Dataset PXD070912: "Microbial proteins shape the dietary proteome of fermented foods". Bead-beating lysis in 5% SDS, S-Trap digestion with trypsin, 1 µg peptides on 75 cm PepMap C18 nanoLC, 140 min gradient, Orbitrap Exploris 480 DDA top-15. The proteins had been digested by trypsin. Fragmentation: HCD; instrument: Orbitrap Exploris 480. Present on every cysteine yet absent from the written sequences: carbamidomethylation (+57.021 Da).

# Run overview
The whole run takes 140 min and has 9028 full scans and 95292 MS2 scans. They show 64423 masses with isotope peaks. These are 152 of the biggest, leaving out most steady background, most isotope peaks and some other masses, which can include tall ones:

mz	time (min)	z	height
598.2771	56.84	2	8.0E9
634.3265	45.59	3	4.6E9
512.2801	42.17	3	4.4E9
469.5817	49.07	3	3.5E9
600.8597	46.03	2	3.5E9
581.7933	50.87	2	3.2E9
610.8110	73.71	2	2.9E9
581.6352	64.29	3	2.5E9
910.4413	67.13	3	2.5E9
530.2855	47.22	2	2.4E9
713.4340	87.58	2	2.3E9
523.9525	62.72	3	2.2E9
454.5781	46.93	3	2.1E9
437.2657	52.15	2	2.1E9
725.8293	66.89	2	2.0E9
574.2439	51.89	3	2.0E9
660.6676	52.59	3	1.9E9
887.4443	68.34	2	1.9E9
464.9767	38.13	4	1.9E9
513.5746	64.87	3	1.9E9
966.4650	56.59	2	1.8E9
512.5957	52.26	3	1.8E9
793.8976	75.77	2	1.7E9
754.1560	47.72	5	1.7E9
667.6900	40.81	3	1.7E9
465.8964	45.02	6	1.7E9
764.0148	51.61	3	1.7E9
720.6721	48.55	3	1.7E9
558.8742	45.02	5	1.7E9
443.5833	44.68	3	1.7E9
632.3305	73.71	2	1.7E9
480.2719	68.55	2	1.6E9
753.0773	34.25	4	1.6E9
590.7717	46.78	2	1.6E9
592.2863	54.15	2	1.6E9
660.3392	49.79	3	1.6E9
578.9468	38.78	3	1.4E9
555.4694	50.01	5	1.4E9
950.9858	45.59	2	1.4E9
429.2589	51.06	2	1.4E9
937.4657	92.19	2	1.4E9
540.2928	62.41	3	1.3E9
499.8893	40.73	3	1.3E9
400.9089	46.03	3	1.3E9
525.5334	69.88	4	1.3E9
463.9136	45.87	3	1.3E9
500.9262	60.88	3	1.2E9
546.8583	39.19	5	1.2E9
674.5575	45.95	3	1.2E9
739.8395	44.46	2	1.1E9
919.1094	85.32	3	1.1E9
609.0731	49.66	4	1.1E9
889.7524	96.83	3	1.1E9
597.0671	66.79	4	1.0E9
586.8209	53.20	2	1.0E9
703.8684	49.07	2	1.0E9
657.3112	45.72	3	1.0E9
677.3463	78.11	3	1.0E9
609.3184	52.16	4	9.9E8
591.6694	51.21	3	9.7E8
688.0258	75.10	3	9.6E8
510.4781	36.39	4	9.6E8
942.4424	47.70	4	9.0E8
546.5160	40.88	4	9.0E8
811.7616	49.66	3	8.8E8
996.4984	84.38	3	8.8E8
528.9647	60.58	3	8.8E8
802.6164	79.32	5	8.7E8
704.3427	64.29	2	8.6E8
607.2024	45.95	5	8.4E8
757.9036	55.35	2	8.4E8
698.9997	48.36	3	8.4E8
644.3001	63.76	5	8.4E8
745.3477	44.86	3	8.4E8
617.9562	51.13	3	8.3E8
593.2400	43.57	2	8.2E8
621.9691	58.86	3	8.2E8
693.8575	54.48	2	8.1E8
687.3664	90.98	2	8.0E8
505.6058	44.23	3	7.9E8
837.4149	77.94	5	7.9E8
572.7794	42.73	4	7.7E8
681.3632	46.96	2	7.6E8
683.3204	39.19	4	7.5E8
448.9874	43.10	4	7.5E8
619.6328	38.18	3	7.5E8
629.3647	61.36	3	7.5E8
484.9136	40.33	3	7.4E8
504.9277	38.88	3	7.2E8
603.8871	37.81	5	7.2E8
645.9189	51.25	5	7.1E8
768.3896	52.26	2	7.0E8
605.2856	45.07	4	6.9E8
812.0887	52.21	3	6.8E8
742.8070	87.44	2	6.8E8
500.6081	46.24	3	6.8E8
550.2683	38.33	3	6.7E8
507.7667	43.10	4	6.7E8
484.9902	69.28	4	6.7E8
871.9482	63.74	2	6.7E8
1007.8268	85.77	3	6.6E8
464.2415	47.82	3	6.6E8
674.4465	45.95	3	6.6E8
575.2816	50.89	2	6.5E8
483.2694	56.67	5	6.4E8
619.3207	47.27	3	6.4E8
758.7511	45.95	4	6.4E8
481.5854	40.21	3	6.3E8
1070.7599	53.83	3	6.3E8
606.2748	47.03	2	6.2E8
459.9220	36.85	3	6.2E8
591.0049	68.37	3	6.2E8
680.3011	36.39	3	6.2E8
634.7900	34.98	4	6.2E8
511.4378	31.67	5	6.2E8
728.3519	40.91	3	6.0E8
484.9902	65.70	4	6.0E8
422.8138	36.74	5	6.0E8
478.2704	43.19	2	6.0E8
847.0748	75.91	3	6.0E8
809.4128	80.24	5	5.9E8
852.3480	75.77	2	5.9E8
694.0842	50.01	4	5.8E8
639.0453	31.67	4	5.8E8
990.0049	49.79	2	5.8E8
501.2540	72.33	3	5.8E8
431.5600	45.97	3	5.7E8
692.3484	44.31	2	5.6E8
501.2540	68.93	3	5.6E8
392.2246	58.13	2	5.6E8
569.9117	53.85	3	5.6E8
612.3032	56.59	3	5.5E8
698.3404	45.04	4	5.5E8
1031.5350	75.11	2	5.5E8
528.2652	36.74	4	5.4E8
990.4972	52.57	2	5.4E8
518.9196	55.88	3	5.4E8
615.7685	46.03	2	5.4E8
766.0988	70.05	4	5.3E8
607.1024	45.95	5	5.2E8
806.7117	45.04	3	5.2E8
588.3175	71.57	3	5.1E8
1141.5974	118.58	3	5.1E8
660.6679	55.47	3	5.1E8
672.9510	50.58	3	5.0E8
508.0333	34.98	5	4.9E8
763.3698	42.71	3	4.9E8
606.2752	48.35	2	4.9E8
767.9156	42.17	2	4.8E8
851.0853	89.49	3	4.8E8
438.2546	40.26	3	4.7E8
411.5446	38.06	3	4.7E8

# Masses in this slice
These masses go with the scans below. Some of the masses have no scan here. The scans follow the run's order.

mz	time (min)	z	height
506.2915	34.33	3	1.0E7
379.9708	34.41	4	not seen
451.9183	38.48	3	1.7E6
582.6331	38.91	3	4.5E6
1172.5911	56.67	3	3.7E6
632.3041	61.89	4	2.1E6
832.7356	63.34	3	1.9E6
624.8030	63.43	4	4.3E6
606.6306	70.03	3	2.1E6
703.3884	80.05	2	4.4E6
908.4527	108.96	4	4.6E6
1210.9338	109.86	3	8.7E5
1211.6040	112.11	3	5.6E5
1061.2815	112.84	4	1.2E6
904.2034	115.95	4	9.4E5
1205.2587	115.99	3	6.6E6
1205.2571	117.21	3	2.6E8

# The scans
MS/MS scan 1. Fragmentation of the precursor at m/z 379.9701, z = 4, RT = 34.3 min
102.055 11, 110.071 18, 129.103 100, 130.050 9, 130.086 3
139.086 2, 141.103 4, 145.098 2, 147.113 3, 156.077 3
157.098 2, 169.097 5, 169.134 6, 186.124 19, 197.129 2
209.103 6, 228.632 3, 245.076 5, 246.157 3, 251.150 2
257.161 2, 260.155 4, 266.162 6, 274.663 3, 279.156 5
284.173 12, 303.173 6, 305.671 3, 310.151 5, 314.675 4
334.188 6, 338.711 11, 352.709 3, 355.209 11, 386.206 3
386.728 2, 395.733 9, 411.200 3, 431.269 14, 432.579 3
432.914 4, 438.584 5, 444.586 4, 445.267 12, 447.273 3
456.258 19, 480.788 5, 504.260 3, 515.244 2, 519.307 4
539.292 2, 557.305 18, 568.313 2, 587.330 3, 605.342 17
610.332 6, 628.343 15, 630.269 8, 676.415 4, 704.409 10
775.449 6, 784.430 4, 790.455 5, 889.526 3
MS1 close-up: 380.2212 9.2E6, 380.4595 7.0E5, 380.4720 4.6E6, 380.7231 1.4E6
Peak identities:
- 147.113: y1
- 284.173: y2
- 355.209: y3
- 456.258: y4
- 228.632: y4(2+)
- 557.305: y5
- 279.156: y5(2+)
- 628.343: y6
- 314.675: y6(2+)
- 784.430: y8
- 568.313: y11(2+)
- 444.586: y13(3+)
- 186.124: b2
- 519.307: b5
- 260.155: b5(2+)
- 790.455: b8
- 395.733: b8(2+)
- 889.526: b9
- 445.267: b9(2+)
- 480.788: b10(2+)
- 129.103: y1-H2O
- 130.086: y1-NH3
- 266.162: y2-H2O
- 539.292: y5-H2O
- 610.332: y6-H2O
- 305.671: y6-H2O(2+)
- 169.097: b2-NH3
- 251.150: b5-H2O(2+)
- 386.728: b8-H2O(2+)
- 157.098: GV internal
- 169.134: PV-CO internal
- 197.129: PV internal
- 209.103: AH internal
- 310.151: TAH internal
- 334.188: PVH internal
- 411.200: TTAH internal
- 447.273: PVHL internal
- 605.342: PVHLTG internal
- 110.071: imm H
Hits: {"GKPVHLTGVATTAHK": "firm"}

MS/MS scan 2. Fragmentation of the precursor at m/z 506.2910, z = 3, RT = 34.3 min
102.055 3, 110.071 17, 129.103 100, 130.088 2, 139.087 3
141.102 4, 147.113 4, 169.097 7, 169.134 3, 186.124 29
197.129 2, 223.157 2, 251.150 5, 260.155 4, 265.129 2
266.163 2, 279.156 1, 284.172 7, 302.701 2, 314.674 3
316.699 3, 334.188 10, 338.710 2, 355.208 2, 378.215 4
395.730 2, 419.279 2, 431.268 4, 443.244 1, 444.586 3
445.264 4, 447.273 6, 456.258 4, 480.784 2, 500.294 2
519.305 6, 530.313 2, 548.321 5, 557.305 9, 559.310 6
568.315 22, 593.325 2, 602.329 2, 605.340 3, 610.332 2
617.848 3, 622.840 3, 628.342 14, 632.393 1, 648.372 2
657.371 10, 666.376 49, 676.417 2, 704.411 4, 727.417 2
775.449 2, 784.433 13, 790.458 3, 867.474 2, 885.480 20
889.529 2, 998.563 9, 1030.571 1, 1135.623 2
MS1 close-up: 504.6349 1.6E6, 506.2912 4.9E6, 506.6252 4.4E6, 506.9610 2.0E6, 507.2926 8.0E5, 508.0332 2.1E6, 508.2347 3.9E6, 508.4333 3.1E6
Same neutral mass as scan 1, at another charge and at about the same time. The peaks in common include that scan's y4, y5, y5(2+), y6, y6(2+), y8, y11(2+) and y13(3+).
Peak identities:
- 147.113: y1
- 284.172: y2
- 355.208: y3
- 456.258: y4
- 557.305: y5
- 279.156: y5(2+)
- 628.342: y6
- 314.674: y6(2+)
- 727.417: y7
- 784.433: y8
- 885.480: y9
- 443.244: y9(2+)
- 998.563: y10
- 1135.623: y11
- 568.315: y11(2+)
- 617.848: y12(2+)
- 666.376: y13(2+)
- 444.586: y13(3+)
- 186.124: b2
- 519.305: b5
- 260.155: b5(2+)
- 632.393: b6
- 316.699: b6(2+)
- 790.458: b8
- 395.730: b8(2+)
- 889.529: b9
- 445.264: b9(2+)
- 480.784: b10(2+)
- 129.103: y1-H2O
- 130.088: y1-NH3
- 266.163: y2-H2O
- 610.332: y6-H2O
- 867.474: y9-H2O
- 559.310: y11-H2O(2+)
- 657.371: y13-H2O(2+)
- 169.097: b2-NH3
- 251.150: b5-H2O(2+)
- 169.134: PV-CO internal
- 197.129: PV internal
- 334.188: PVH internal
- 447.273: PVHL internal
- 548.321: PVHLT internal
- 605.340: PVHLTG internal
- 110.071: imm H
Hits: {"GKPVHLTGVATTAHK": "firm"}

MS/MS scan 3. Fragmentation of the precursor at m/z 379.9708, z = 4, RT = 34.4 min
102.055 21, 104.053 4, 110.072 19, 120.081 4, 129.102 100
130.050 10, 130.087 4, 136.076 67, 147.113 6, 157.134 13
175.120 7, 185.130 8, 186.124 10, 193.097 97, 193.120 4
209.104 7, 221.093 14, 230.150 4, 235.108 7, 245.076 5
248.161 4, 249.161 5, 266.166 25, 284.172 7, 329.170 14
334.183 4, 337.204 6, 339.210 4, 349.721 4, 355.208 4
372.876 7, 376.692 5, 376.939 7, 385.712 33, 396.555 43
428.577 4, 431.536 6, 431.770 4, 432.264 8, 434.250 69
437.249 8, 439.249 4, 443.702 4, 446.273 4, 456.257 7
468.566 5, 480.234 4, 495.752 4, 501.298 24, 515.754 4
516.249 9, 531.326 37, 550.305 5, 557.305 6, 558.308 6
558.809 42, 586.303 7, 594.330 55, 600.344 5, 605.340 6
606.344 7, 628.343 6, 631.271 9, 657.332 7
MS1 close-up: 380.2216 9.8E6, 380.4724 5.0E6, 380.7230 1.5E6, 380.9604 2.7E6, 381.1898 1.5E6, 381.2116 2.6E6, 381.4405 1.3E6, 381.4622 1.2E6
The same precursor as scan 1 and at about the same time. Recurring here: that scan's b2, y1, y2, y3, y4, y5 and y6.
Peak identities:
- 147.113: y1
- 284.172: y2
- 355.208: y3
- 456.257: y4
- 557.305: y5
- 628.343: y6
- 186.124: b2
- 129.102: y1-H2O
- 130.087: y1-NH3
- 501.298: b5-H2O
- 110.072: imm H
Hits: {"GKPVHLTGVATTAHK": "good"}

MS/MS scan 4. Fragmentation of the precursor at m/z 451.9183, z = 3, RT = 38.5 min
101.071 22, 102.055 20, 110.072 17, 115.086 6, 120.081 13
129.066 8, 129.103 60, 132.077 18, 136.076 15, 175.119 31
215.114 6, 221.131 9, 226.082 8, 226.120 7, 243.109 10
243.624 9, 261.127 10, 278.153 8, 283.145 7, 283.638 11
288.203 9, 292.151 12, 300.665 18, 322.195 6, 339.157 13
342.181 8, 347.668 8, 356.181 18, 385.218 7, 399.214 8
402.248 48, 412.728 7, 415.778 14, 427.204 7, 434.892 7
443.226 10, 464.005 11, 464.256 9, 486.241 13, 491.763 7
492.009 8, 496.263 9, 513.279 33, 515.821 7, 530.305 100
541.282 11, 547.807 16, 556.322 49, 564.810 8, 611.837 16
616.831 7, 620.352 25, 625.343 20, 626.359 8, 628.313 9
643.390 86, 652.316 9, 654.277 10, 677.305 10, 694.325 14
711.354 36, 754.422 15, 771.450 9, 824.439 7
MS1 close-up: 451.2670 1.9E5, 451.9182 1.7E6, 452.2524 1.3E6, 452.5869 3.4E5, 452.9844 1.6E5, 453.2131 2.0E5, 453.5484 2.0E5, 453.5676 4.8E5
Peak identities:
- 175.119: y1
- 288.203: y2
- 402.248: y3
- 530.305: y4
- 643.390: y5
- 322.195: y5(2+)
- 771.450: y6
- 556.322: y9(2+)
- 620.352: y10(2+)
- 243.109: b2
- 399.214: b3
- 486.241: b4
- 243.624: b4(2+)
- 292.151: b5(2+)
- 711.354: b6
- 356.181: b6(2+)
- 824.439: b7
- 412.728: b7(2+)
- 385.218: y3-NH3
- 513.279: y4-NH3
- 626.359: y5-NH3
- 754.422: y6-NH3
- 547.807: y9-NH3(2+)
- 611.837: y10-NH3(2+)
- 226.082: b2-NH3
- 283.145: b5-H2O(2+)
- 283.638: b5-NH3(2+)
- 694.325: b6-NH3
- 347.668: b6-NH3(2+)
- 215.114: a2
- 226.120: PQ internal
- 101.071: imm Q
Hits: {"NQRSPQLQNLR": "firm"}

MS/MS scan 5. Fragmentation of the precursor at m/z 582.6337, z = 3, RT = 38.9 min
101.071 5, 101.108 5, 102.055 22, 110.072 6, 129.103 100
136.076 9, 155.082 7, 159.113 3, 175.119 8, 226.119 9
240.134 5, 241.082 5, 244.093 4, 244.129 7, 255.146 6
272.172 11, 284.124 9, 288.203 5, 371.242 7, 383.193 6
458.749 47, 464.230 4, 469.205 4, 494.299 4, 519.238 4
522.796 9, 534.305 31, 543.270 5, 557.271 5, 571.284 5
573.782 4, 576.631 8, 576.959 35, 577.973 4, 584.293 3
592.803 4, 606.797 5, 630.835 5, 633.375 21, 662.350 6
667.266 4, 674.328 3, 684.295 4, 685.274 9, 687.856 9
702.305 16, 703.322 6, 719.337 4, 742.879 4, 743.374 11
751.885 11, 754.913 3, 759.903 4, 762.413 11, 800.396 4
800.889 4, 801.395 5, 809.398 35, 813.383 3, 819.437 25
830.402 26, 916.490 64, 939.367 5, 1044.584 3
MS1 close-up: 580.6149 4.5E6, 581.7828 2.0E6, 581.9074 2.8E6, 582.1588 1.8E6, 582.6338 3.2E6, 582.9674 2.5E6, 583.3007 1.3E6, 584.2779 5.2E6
Peak identities:
- 175.119: y1
- 272.172: y2
- 371.242: y3
- 534.305: y4
- 633.375: y5
- 762.413: y6
- 819.437: y7
- 916.490: y8
- 458.749: y8(2+)
- 1044.584: y9
- 522.796: y9(2+)
- 630.835: y11(2+)
- 687.856: y12(2+)
- 751.885: y13(2+)
- 809.398: y14(2+)
- 244.129: b2
- 702.305: b6
- 830.402: b7
- 464.230: b8(2+)
- 606.797: b11(2+)
- 255.146: y2-NH3
- 742.879: y13-H2O(2+)
- 743.374: y13-NH3(2+)
- 800.396: y14-H2O(2+)
- 800.889: y14-NH3(2+)
- 226.119: b2-H2O
- 469.205: b4-NH3
- 684.295: b6-H2O
- 685.274: b6-NH3
- 813.383: b7-NH3
- 101.108: a1
- 576.631: precursor-H2O(3+)
- 576.959: precursor-NH3(3+)
- 155.082: PG internal
- 244.093: DQ internal
- 284.124: PGE internal
- 383.193: PGEV internal
- 101.071: imm Q
- 102.055: imm E
- 136.076: imm Y
- 801.395: y14-NH3(2+) M+1
Hits: {"KDQNSEKPGEVYVPR": "firm"}

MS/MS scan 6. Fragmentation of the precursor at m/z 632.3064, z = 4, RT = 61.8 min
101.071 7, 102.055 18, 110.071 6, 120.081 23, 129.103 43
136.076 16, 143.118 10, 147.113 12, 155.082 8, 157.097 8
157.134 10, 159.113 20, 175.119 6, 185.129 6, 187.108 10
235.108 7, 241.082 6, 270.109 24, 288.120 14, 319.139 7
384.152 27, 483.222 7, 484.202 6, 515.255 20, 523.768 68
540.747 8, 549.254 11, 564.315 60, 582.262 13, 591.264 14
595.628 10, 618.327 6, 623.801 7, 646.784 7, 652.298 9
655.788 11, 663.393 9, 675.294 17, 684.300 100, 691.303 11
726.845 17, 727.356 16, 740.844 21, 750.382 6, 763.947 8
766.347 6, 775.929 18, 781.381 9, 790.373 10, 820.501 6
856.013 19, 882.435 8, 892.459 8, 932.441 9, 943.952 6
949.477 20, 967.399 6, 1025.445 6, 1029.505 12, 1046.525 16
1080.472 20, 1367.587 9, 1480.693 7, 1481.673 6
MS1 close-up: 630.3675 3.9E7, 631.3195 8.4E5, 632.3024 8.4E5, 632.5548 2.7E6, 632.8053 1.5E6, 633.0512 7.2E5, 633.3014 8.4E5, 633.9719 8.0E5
Peak identities:
- 147.113: y1
- 564.315: y5
- 663.393: y6
- 892.459: y8
- 949.477: y9
- 1046.525: y10
- 523.768: y10(2+)
- 187.108: b2
- 1367.587: b12
- 684.300: b12(2+)
- 1480.693: b13
- 740.844: b13(2+)
- 129.103: y1-H2O
- 932.441: y9-NH3
- 1029.505: y10-NH3
- 515.255: y10-NH3(2+)
- 675.294: b12-H2O(2+)
- 159.113: a2
- 155.082: PG internal
- 157.097: VG internal
- 157.134: AL-CO internal
- 185.129: AL internal
- 270.109: PGD internal
- 319.139: GFN internal
- 384.152: PGDN internal
- 483.222: PGDNV internal
- 102.055: imm E
- 110.071: imm H
- 120.081: imm F
Hits: {"SVEM(ox)HH(ox)EALTEALPGDNVGFNVK": "speculative", "SVEM(ox)H(ox)HEALTEALPGDNVGFNVK": "speculative"}

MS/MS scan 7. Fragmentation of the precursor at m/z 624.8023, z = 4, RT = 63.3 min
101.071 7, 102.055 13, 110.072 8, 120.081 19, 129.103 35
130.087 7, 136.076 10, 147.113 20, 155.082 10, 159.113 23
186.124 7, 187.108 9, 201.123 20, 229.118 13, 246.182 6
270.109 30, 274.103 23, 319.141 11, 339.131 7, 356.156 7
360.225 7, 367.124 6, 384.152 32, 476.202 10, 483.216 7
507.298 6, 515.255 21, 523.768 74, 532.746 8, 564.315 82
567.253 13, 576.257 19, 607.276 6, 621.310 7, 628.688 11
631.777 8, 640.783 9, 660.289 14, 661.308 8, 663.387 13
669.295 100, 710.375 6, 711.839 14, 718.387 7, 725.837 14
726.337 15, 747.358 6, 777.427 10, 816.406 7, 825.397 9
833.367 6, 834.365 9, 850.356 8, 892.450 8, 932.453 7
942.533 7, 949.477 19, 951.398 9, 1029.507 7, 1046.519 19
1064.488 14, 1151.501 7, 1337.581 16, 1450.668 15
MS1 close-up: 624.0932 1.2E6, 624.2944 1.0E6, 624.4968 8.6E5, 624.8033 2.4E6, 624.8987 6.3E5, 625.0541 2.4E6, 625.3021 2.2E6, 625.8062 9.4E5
Peak identities:
- 147.113: y1
- 246.182: y2
- 360.225: y3
- 507.298: y4
- 564.315: y5
- 663.387: y6
- 777.427: y7
- 892.450: y8
- 949.477: y9
- 1046.519: y10
- 523.768: y10(2+)
- 187.108: b2
- 850.356: b7
- 129.103: y1-H2O
- 130.087: y1-NH3
- 932.453: y9-NH3
- 1029.507: y10-NH3
- 515.255: y10-NH3(2+)
- 159.113: a2
- 270.109: PGD internal
- 319.141: GFN internal
- 384.152: PGDN internal
- 102.055: imm E
- 110.072: imm H
- 120.081: imm F
Hits: {"SVEMHHEALTEALPGDNVGFNVK via the M+2 peak": "good"}

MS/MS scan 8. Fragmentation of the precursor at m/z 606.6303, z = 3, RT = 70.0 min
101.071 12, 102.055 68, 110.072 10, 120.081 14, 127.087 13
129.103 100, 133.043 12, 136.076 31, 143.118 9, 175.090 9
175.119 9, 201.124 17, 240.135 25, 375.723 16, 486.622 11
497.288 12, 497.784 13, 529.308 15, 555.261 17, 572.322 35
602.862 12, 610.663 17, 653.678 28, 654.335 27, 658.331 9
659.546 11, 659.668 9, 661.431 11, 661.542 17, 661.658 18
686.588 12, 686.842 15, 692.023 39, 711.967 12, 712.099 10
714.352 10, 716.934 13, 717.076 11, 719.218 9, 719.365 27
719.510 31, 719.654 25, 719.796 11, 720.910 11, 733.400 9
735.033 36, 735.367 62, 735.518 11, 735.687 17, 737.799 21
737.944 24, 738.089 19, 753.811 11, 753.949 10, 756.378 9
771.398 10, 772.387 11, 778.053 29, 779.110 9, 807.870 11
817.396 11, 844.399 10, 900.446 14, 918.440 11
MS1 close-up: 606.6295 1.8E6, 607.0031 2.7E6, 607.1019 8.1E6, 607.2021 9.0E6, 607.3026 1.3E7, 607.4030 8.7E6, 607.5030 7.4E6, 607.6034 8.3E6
Peak identities:
- 555.261: y4
- 654.335: y5
- 817.396: y6
- 918.440: y7
- 771.398: b7
- 900.446: b8
- 129.103: y1-H2O
- 844.399: y14-NH3(2+)
- 201.124: a2
- 102.055: imm E
- 136.076: imm Y
Hits: {"IDARN(deam)SLETYVYNMK": "fair"}

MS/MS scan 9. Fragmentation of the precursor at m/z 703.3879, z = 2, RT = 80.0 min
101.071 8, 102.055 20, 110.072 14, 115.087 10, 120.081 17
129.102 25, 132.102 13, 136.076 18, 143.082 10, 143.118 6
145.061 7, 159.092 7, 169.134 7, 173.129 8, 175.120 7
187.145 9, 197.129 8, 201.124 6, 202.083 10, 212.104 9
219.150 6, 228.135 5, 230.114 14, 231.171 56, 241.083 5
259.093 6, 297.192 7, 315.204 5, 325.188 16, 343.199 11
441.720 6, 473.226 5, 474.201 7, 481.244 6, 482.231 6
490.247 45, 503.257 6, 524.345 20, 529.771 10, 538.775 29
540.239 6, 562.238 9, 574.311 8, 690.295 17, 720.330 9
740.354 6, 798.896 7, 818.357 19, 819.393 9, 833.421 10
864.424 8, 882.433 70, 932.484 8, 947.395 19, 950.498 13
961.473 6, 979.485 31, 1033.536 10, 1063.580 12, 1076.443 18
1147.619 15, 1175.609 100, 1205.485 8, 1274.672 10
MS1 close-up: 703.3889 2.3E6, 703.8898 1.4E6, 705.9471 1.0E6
Peak identities:
- 132.102: y1
- 231.171: y2
- 524.345: y5
- 950.498: y9
- 1063.580: y10
- 143.082: b2
- 230.114: b3
- 343.199: b4
- 882.433: b9
- 441.720: b9(2+)
- 979.485: b10
- 490.247: b10(2+)
- 538.775: b11(2+)
- 1175.609: b12
- 1274.672: b13
- 932.484: y9-H2O
- 212.104: b3-H2O
- 325.188: b4-H2O
- 864.424: b9-H2O
- 961.473: b10-H2O
- 481.244: b10-H2O(2+)
- 529.771: b11-H2O(2+)
- 115.087: a2
- 315.204: a4
- 1147.619: a12
- 169.134: PV-CO internal
- 173.129: SI-CO internal
- 197.129: PV internal
- 201.124: SI internal
- 110.072: imm H
Hits: {"AASILSSHDPPVVL": "firm"}

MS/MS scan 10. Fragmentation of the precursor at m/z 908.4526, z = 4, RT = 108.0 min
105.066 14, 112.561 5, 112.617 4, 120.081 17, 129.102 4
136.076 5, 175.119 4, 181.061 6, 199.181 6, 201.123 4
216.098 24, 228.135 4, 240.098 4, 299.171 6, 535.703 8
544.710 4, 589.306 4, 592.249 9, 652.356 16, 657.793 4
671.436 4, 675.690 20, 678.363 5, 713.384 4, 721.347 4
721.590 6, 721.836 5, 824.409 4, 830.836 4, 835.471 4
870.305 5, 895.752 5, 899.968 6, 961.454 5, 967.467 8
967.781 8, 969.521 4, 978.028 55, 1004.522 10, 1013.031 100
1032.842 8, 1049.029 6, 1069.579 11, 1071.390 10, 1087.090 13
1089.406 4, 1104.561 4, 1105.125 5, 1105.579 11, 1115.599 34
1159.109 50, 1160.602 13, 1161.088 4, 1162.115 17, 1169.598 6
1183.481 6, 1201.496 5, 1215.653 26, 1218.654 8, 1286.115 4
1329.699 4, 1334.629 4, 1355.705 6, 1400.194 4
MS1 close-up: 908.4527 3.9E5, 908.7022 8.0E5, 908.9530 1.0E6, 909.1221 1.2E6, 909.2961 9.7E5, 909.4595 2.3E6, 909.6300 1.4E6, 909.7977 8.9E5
Peak identities:
- 175.119: y1
- 671.436: y5
- 978.028: y16(2+)
- 652.356: y16(3+)
- 1087.090: y18(2+)
- 1115.599: y19(2+)
- 1159.109: y20(2+)
- 1215.653: y21(2+)
- 1201.496: b11
- 969.521: y16-NH3(2+)
- 240.098: b2-NH3
- 870.305: b7-NH3
- 1071.390: b10-NH3
- 1183.481: b11-H2O
- 120.081: imm F
Hits: {"QQEEENEGGSILSGFAPEFLEHAFVVDRQIVR": "tentative"}

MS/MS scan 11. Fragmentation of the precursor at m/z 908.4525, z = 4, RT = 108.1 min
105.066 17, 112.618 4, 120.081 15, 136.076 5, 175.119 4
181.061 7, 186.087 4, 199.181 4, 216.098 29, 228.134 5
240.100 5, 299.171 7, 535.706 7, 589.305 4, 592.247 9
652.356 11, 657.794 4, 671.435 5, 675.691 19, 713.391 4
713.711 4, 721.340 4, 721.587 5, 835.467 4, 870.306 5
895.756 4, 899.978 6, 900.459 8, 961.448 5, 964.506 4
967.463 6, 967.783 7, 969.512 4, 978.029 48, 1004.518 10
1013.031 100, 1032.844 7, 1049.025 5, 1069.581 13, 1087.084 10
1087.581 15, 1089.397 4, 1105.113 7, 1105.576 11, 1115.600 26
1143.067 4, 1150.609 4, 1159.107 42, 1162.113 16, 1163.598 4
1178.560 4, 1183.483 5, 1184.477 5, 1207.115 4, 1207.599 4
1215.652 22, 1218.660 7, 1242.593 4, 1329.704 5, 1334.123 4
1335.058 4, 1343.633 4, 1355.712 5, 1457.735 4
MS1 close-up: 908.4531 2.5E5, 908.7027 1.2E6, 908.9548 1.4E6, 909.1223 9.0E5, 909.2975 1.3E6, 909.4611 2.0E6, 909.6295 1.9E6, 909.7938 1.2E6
Peak identities:
- 175.119: y1
- 671.435: y5
- 978.029: y16(2+)
- 652.356: y16(3+)
- 1087.084: y18(2+)
- 1115.600: y19(2+)
- 1159.107: y20(2+)
- 1215.652: y21(2+)
- 969.512: y16-NH3(2+)
- 240.100: b2-NH3
- 870.306: b7-NH3
- 1183.483: b11-H2O
- 1184.477: b11-NH3
- 120.081: imm F
- 1087.581: y18(2+) M+1
Hits: {"QQEEENEGGSILSGFAPEFLEHAFVVDRQIVR": "tentative"}

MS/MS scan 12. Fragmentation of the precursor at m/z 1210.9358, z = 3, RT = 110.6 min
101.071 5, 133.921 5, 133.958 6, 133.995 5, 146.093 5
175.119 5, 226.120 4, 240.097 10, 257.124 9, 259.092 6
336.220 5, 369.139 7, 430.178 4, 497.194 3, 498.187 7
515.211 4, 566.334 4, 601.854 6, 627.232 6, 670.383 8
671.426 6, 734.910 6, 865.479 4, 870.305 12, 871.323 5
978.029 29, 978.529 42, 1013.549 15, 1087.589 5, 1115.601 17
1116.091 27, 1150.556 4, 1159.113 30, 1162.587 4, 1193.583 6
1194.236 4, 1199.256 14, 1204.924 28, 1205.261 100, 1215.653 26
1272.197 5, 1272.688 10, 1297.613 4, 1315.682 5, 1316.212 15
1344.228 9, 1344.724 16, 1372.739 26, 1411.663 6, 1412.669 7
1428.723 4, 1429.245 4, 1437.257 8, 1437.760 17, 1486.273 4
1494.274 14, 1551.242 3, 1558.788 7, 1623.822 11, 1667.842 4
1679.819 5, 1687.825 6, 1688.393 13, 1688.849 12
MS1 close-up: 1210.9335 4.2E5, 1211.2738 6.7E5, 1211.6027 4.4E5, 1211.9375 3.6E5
Peak identities:
- 175.119: y1
- 671.426: y5
- 336.220: y5(2+)
- 566.334: y9(2+)
- 601.854: y10(2+)
- 670.383: y11(2+)
- 734.910: y12(2+)
- 978.029: y16(2+)
- 1013.549: y17(2+)
- 1115.601: y19(2+)
- 1159.113: y20(2+)
- 1215.653: y21(2+)
- 1272.197: y22(2+)
- 1344.228: y24(2+)
- 1372.739: y25(2+)
- 1437.257: y26(2+)
- 1494.274: y27(2+)
- 1558.788: y28(2+)
- 1687.825: y30(2+)
- 257.124: b2
- 515.211: b4
- 1428.723: y26-NH3(2+)
- 240.097: b2-NH3
- 369.139: b3-NH3
- 497.194: b4-H2O
- 498.187: b4-NH3
- 627.232: b5-NH3
- 870.305: b7-NH3
- 101.071: a1
- 1204.924: precursor-H2O(3+)
- 1205.261: precursor-NH3(3+)
- 259.092: EE internal
- 978.529: y16(2+) M+1
- 1272.688: y22(2+) M+1
- 1344.724: y24(2+) M+1
- 1437.760: y26(2+) M+1
Hits: {"QQEEENEGGSILSGFAPEFLEHAFVVDRQIVR": "firm"}

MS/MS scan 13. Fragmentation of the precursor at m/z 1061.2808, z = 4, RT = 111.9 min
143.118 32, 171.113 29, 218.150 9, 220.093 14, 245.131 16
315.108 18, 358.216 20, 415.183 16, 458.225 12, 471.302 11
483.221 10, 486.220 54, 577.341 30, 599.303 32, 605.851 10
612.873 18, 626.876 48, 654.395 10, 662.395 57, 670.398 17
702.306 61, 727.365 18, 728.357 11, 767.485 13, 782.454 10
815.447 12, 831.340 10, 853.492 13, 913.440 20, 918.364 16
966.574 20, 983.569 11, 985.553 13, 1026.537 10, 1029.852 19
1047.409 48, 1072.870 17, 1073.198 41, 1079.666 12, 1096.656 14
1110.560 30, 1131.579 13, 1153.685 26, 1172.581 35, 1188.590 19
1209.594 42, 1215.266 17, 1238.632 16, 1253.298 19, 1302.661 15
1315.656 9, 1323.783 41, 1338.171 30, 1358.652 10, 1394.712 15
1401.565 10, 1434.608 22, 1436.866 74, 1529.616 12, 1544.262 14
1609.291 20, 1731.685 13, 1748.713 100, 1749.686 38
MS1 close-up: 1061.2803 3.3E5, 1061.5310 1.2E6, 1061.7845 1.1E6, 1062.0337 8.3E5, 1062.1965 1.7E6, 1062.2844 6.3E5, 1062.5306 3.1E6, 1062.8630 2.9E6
Peak identities:
- 218.150: y2
- 815.447: y7
- 985.553: y9
- 1188.590: y20(2+)
- 1302.661: y22(2+)
- 1338.171: y23(2+)
- 1394.712: y24(2+)
- 1544.262: y27(2+)
- 1029.852: y27(3+)
- 1072.870: y28(3+)
- 1110.560: y29(3+)
- 1172.581: y30(3+)
- 1215.266: y31(3+)
- 171.113: b2
- 415.183: b4
- 486.220: b5
- 599.303: b6
- 727.365: b7
- 913.440: b8
- 1026.537: b9
- 143.118: a2
- 458.225: a5
- 1073.198: y28(3+) M+1
Hits: {"AVEDAIQWLEGNQLAEVDEFEDKQKELEGICNPIIAK": "good"}

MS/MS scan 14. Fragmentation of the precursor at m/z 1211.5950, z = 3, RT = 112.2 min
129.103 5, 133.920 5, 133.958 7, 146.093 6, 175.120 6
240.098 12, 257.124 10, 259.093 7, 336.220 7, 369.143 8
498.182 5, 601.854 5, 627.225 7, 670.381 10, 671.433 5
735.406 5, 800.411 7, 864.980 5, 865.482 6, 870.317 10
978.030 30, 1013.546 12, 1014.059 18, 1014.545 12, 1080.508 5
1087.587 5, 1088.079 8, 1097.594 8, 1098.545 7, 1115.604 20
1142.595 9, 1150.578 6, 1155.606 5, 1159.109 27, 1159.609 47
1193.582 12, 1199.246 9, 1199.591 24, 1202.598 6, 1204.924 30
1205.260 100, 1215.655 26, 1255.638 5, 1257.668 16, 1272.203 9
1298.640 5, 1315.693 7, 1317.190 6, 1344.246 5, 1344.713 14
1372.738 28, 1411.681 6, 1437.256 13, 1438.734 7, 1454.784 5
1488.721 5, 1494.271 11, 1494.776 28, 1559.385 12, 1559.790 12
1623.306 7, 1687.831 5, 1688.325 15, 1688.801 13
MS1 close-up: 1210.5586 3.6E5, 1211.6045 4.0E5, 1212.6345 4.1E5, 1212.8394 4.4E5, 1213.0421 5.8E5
Peak identities:
- 175.120: y1
- 671.433: y5
- 336.220: y5(2+)
- 601.854: y10(2+)
- 670.381: y11(2+)
- 864.980: y14(2+)
- 978.030: y16(2+)
- 1013.546: y17(2+)
- 1115.604: y19(2+)
- 1159.109: y20(2+)
- 1215.655: y21(2+)
- 1272.203: y22(2+)
- 1315.693: y23(2+)
- 1372.738: y25(2+)
- 1437.256: y26(2+)
- 1494.271: y27(2+)
- 1623.306: y29(2+)
- 1687.831: y30(2+)
- 1150.578: y20-NH3(2+)
- 240.098: b2-H2O
- 369.143: b3-H2O
- 498.182: b4-H2O
- 627.225: b5-H2O
- 870.317: b7-H2O
- 1205.260: precursor-H2O(3+)
- 259.093: EE internal
- 865.482: y14(2+) M+1
- 1159.609: y20(2+) M+1
- 1494.776: y27(2+) M+1
- 1688.325: y30(2+) M+1
Hits: {"Q(deam)QEEENEGGSILSGFAPEFLEHAFVVDRQIVR via the M+1 peak": "good"}

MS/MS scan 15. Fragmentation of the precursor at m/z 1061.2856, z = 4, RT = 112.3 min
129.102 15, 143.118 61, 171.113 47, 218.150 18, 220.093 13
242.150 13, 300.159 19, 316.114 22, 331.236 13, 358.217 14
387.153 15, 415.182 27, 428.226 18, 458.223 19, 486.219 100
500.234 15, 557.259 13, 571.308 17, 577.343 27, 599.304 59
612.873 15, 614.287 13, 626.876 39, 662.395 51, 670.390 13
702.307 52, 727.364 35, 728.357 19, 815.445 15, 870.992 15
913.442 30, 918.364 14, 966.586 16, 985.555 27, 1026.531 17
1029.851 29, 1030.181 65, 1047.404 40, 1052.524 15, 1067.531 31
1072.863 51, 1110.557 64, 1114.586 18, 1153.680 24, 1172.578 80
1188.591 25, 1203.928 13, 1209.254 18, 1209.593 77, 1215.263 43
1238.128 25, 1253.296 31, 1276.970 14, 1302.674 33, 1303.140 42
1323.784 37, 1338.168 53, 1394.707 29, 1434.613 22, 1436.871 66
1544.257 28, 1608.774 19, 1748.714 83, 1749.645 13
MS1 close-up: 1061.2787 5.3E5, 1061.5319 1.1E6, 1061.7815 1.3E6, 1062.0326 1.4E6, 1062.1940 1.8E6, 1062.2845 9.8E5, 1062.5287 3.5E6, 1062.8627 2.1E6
The same precursor as scan 13 and at about the same time. Shared peaks include that scan's y23(2+), y24(2+), y27(2+), y27(3+), y28(3+), y29(3+), y30(3+) and y31(3+).
Peak identities:
- 218.150: y2
- 331.236: y3
- 815.445: y7
- 985.555: y9
- 1114.586: y10
- 870.992: y15(2+)
- 1188.591: y20(2+)
- 1238.128: y21(2+)
- 1338.168: y23(2+)
- 1394.707: y24(2+)
- 1544.257: y27(2+)
- 1029.851: y27(3+)
- 1072.863: y28(3+)
- 1110.557: y29(3+)
- 1172.578: y30(3+)
- 1215.263: y31(3+)
- 171.113: b2
- 300.159: b3
- 415.182: b4
- 486.219: b5
- 599.304: b6
- 727.364: b7
- 913.442: b8
- 1026.531: b9
- 129.102: y1-H2O
- 143.118: a2
- 458.223: a5
- 571.308: a6
- 242.150: IQ internal
- 316.114: EDA internal
- 1030.181: y27(3+) M+1
Hits: {"AVEDAIQWLEGNQLAEVDEFEDKQKELEGICNPIIAK": "firm"}

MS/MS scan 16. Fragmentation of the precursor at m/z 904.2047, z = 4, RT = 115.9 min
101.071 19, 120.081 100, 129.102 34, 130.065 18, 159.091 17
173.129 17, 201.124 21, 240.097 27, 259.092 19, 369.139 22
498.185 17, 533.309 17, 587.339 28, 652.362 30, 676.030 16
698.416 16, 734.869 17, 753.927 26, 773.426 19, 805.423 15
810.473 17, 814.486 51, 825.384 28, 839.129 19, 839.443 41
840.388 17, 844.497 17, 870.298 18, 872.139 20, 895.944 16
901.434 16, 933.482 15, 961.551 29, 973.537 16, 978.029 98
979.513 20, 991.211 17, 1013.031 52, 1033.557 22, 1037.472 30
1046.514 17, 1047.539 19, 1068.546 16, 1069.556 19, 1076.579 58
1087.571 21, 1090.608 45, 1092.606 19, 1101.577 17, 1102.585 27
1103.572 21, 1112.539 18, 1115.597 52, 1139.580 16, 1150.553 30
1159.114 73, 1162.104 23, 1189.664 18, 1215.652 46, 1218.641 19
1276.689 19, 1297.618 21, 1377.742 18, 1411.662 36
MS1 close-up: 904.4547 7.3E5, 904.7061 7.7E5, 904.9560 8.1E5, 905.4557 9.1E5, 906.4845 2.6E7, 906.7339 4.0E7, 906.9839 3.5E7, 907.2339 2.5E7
Peak identities:
- 978.029: y16(2+)
- 652.362: y16(3+)
- 676.030: y17(3+)
- 1115.597: y19(2+)
- 1159.114: y20(2+)
- 1215.652: y21(2+)
- 870.298: b7
- 240.097: b2-NH3
- 369.139: b3-NH3
- 498.185: b4-NH3
- 101.071: a1
- 120.081: imm F
Hits: {"QQEEEN(-nh3)EGGSILSGFAPEFLEHAFVVDRQIVR": "speculative", "QQ(-nh3)EEENEGGSILSGFAPEFLEHAFVVDRQIVR": "speculative", "Q(-nh3)QEEENEGGSILSGFAPEFLEHAFVVDRQIVR": "speculative"}

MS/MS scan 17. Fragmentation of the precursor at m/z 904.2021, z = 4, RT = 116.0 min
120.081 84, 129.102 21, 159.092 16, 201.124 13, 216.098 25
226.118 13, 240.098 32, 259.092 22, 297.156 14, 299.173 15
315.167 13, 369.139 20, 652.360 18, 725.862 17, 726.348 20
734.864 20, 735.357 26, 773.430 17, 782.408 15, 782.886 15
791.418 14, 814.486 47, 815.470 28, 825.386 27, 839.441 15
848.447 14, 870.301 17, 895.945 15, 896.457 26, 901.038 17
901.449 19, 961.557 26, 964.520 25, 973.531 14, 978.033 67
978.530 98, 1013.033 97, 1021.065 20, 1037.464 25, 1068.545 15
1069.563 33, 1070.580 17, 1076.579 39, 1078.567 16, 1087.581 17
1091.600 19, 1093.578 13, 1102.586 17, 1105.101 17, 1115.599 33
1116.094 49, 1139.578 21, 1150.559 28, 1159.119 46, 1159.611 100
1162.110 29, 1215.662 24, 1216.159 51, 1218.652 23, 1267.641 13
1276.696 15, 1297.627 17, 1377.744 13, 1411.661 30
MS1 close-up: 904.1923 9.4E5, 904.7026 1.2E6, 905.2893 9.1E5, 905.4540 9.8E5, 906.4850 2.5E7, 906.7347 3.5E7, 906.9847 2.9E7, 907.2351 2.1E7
Peak identities:
- 978.033: y16(2+)
- 652.360: y16(3+)
- 1115.599: y19(2+)
- 1159.119: y20(2+)
- 1215.662: y21(2+)
- 870.301: b7
- 1078.567: y18-NH3(2+)
- 240.098: b2-NH3
- 369.139: b3-NH3
- 315.167: GGSI internal
- 120.081: imm F
- 978.530: y16(2+) M+1
- 1116.094: y19(2+) M+1
- 1159.611: y20(2+) M+1
- 1216.159: y21(2+) M+1
Hits: {"QQEEEN(-nh3)EGGSILSGFAPEFLEHAFVVDRQIVR": "speculative", "QQ(-nh3)EEENEGGSILSGFAPEFLEHAFVVDRQIVR": "speculative", "Q(-nh3)QEEENEGGSILSGFAPEFLEHAFVVDRQIVR": "speculative"}

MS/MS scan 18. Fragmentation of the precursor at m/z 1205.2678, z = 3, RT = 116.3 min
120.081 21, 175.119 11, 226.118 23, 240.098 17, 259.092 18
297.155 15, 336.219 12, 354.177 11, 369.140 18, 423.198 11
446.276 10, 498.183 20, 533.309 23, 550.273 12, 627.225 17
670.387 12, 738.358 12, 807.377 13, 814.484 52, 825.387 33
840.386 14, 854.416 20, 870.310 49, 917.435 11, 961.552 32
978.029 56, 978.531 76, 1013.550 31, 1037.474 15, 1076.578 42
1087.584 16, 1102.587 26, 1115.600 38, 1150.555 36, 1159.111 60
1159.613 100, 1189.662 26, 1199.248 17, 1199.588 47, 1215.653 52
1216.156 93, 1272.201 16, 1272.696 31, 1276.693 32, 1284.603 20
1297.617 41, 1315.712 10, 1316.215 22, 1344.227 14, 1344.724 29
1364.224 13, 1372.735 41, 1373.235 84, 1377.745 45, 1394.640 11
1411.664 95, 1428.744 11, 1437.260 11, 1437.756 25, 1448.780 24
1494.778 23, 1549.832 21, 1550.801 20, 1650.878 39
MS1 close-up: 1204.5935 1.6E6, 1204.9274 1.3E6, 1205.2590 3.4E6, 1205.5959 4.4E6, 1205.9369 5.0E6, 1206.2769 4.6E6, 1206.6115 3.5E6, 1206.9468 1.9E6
Relative to scan 12, the neutral mass is about 17.00 Da lighter. Recurring here: that scan's y17(2+), y19(2+), y20(2+), y21(2+), y22(2+), y24(2+), y25(2+) and y26(2+).
Peak identities:
- 175.119: y1
- 336.219: y5(2+)
- 670.387: y11(2+)
- 978.029: y16(2+)
- 1013.550: y17(2+)
- 1115.600: y19(2+)
- 1159.111: y20(2+)
- 1215.653: y21(2+)
- 1272.201: y22(2+)
- 1315.712: y23(2+)
- 1344.227: y24(2+)
- 1372.735: y25(2+)
- 1437.260: y26(2+)
- 240.098: b2
- 369.140: b3
- 498.183: b4
- 627.225: b5
- 870.310: b7
- 1364.224: y25-NH3(2+)
- 1428.744: y26-NH3(2+)
- 1199.248: precursor-H2O(3+)
- 1199.588: precursor-NH3(3+)
- 120.081: imm F
- 978.531: y16(2+) M+1
- 1159.613: y20(2+) M+1
- 1216.156: y21(2+) M+1
- 1272.696: y22(2+) M+1
- 1316.215: y23(2+) M+1
- 1344.724: y24(2+) M+1
- 1373.235: y25(2+) M+1
- 1437.756: y26(2+) M+1
Hits: {"(pyro)-QQEEENEGGSILSGFAPEFLEHAFVVDRQIVR": "good"}
Further peaks fit a co-eluting peptide: HNIGQTSSPDIFNPQAGSITTATSLDFPALSWLK, 3+, precursor 1205.61. Ions: y3 446.276, y4 533.309, b5 550.273, b7 738.358, y7 814.484, b8 825.387, y8 961.552, b10 1037.474, y9 1076.578, b11 1150.555, y10 1189.662, y11 1276.693, b12 1297.617, y12 1377.745, b13 1411.664, y13 1448.780, y14 1549.832, y15 1650.878

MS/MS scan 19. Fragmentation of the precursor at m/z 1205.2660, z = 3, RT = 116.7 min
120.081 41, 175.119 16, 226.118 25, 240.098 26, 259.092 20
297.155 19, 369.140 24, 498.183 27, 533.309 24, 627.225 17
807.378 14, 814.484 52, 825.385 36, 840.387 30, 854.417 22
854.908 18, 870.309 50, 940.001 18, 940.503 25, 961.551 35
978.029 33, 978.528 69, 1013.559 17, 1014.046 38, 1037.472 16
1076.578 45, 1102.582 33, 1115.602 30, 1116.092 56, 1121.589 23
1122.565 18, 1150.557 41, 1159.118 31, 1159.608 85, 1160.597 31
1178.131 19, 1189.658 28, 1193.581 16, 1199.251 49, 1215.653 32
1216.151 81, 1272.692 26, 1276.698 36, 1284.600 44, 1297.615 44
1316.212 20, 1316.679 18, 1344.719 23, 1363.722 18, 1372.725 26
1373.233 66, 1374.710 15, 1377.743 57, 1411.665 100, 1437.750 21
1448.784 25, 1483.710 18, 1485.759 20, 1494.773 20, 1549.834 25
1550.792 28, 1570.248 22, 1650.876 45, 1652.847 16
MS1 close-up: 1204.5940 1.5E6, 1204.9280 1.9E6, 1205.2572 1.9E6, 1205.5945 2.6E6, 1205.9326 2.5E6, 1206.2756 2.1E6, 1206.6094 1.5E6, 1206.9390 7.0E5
The same precursor as scan 18 and at about the same time. The peaks in common include scan 18's b7, y1, y16(2+), y17(2+), y19(2+), y20(2+), y21(2+) and y25(2+).
Peak identities:
- 175.119: y1
- 978.029: y16(2+)
- 1013.559: y17(2+)
- 1115.602: y19(2+)
- 1159.118: y20(2+)
- 1215.653: y21(2+)
- 1372.725: y25(2+)
- 240.098: b2
- 369.140: b3
- 498.183: b4
- 627.225: b5
- 870.309: b7
- 1363.722: y25-H2O(2+)
- 1485.759: y27-NH3(2+)
- 1199.251: precursor-H2O(3+)
- 120.081: imm F
- 978.528: y16(2+) M+1
- 1216.151: y21(2+) M+1
- 1373.233: y25(2+) M+1
Hits: {"(pyro)-QQEEENEGGSILSGFAPEFLEHAFVVDRQIVR": "good"}

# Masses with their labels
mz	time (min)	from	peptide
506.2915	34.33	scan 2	GKPVHLTGVATTAHK
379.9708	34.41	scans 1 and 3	GKPVHLTGVATTAHK
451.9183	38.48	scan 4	NQRSPQLQNLR
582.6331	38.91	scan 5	KDQNSEKPGEVYVPR
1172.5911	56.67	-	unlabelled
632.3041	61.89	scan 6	SVEM(ox)HH(ox)EALTEALPGDNVGFNVK (only a guess)
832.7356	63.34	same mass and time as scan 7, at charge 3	SVEMHHEALTEALPGDNVGFNVK via the M+2 peak
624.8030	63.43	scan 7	SVEMHHEALTEALPGDNVGFNVK via the M+2 peak
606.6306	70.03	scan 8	IDARN(deam)SLETYVYNMK (uncertain)
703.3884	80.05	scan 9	AASILSSHDPPVVL
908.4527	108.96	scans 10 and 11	QQEEENEGGSILSGFAPEFLEHAFVVDRQIVR (uncertain)
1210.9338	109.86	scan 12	QQEEENEGGSILSGFAPEFLEHAFVVDRQIVR
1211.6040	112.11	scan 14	Q(deam)QEEENEGGSILSGFAPEFLEHAFVVDRQIVR via the M+1 peak
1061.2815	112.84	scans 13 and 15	AVEDAIQWLEGNQLAEVDEFEDKQKELEGICNPIIAK
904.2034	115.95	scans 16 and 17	QQEEEN(-nh3)EGGSILSGFAPEFLEHAFVVDRQIVR (only a guess)
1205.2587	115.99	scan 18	(pyro)-QQEEENEGGSILSGFAPEFLEHAFVVDRQIVR
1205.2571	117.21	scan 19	(pyro)-QQEEENEGGSILSGFAPEFLEHAFVVDRQIVR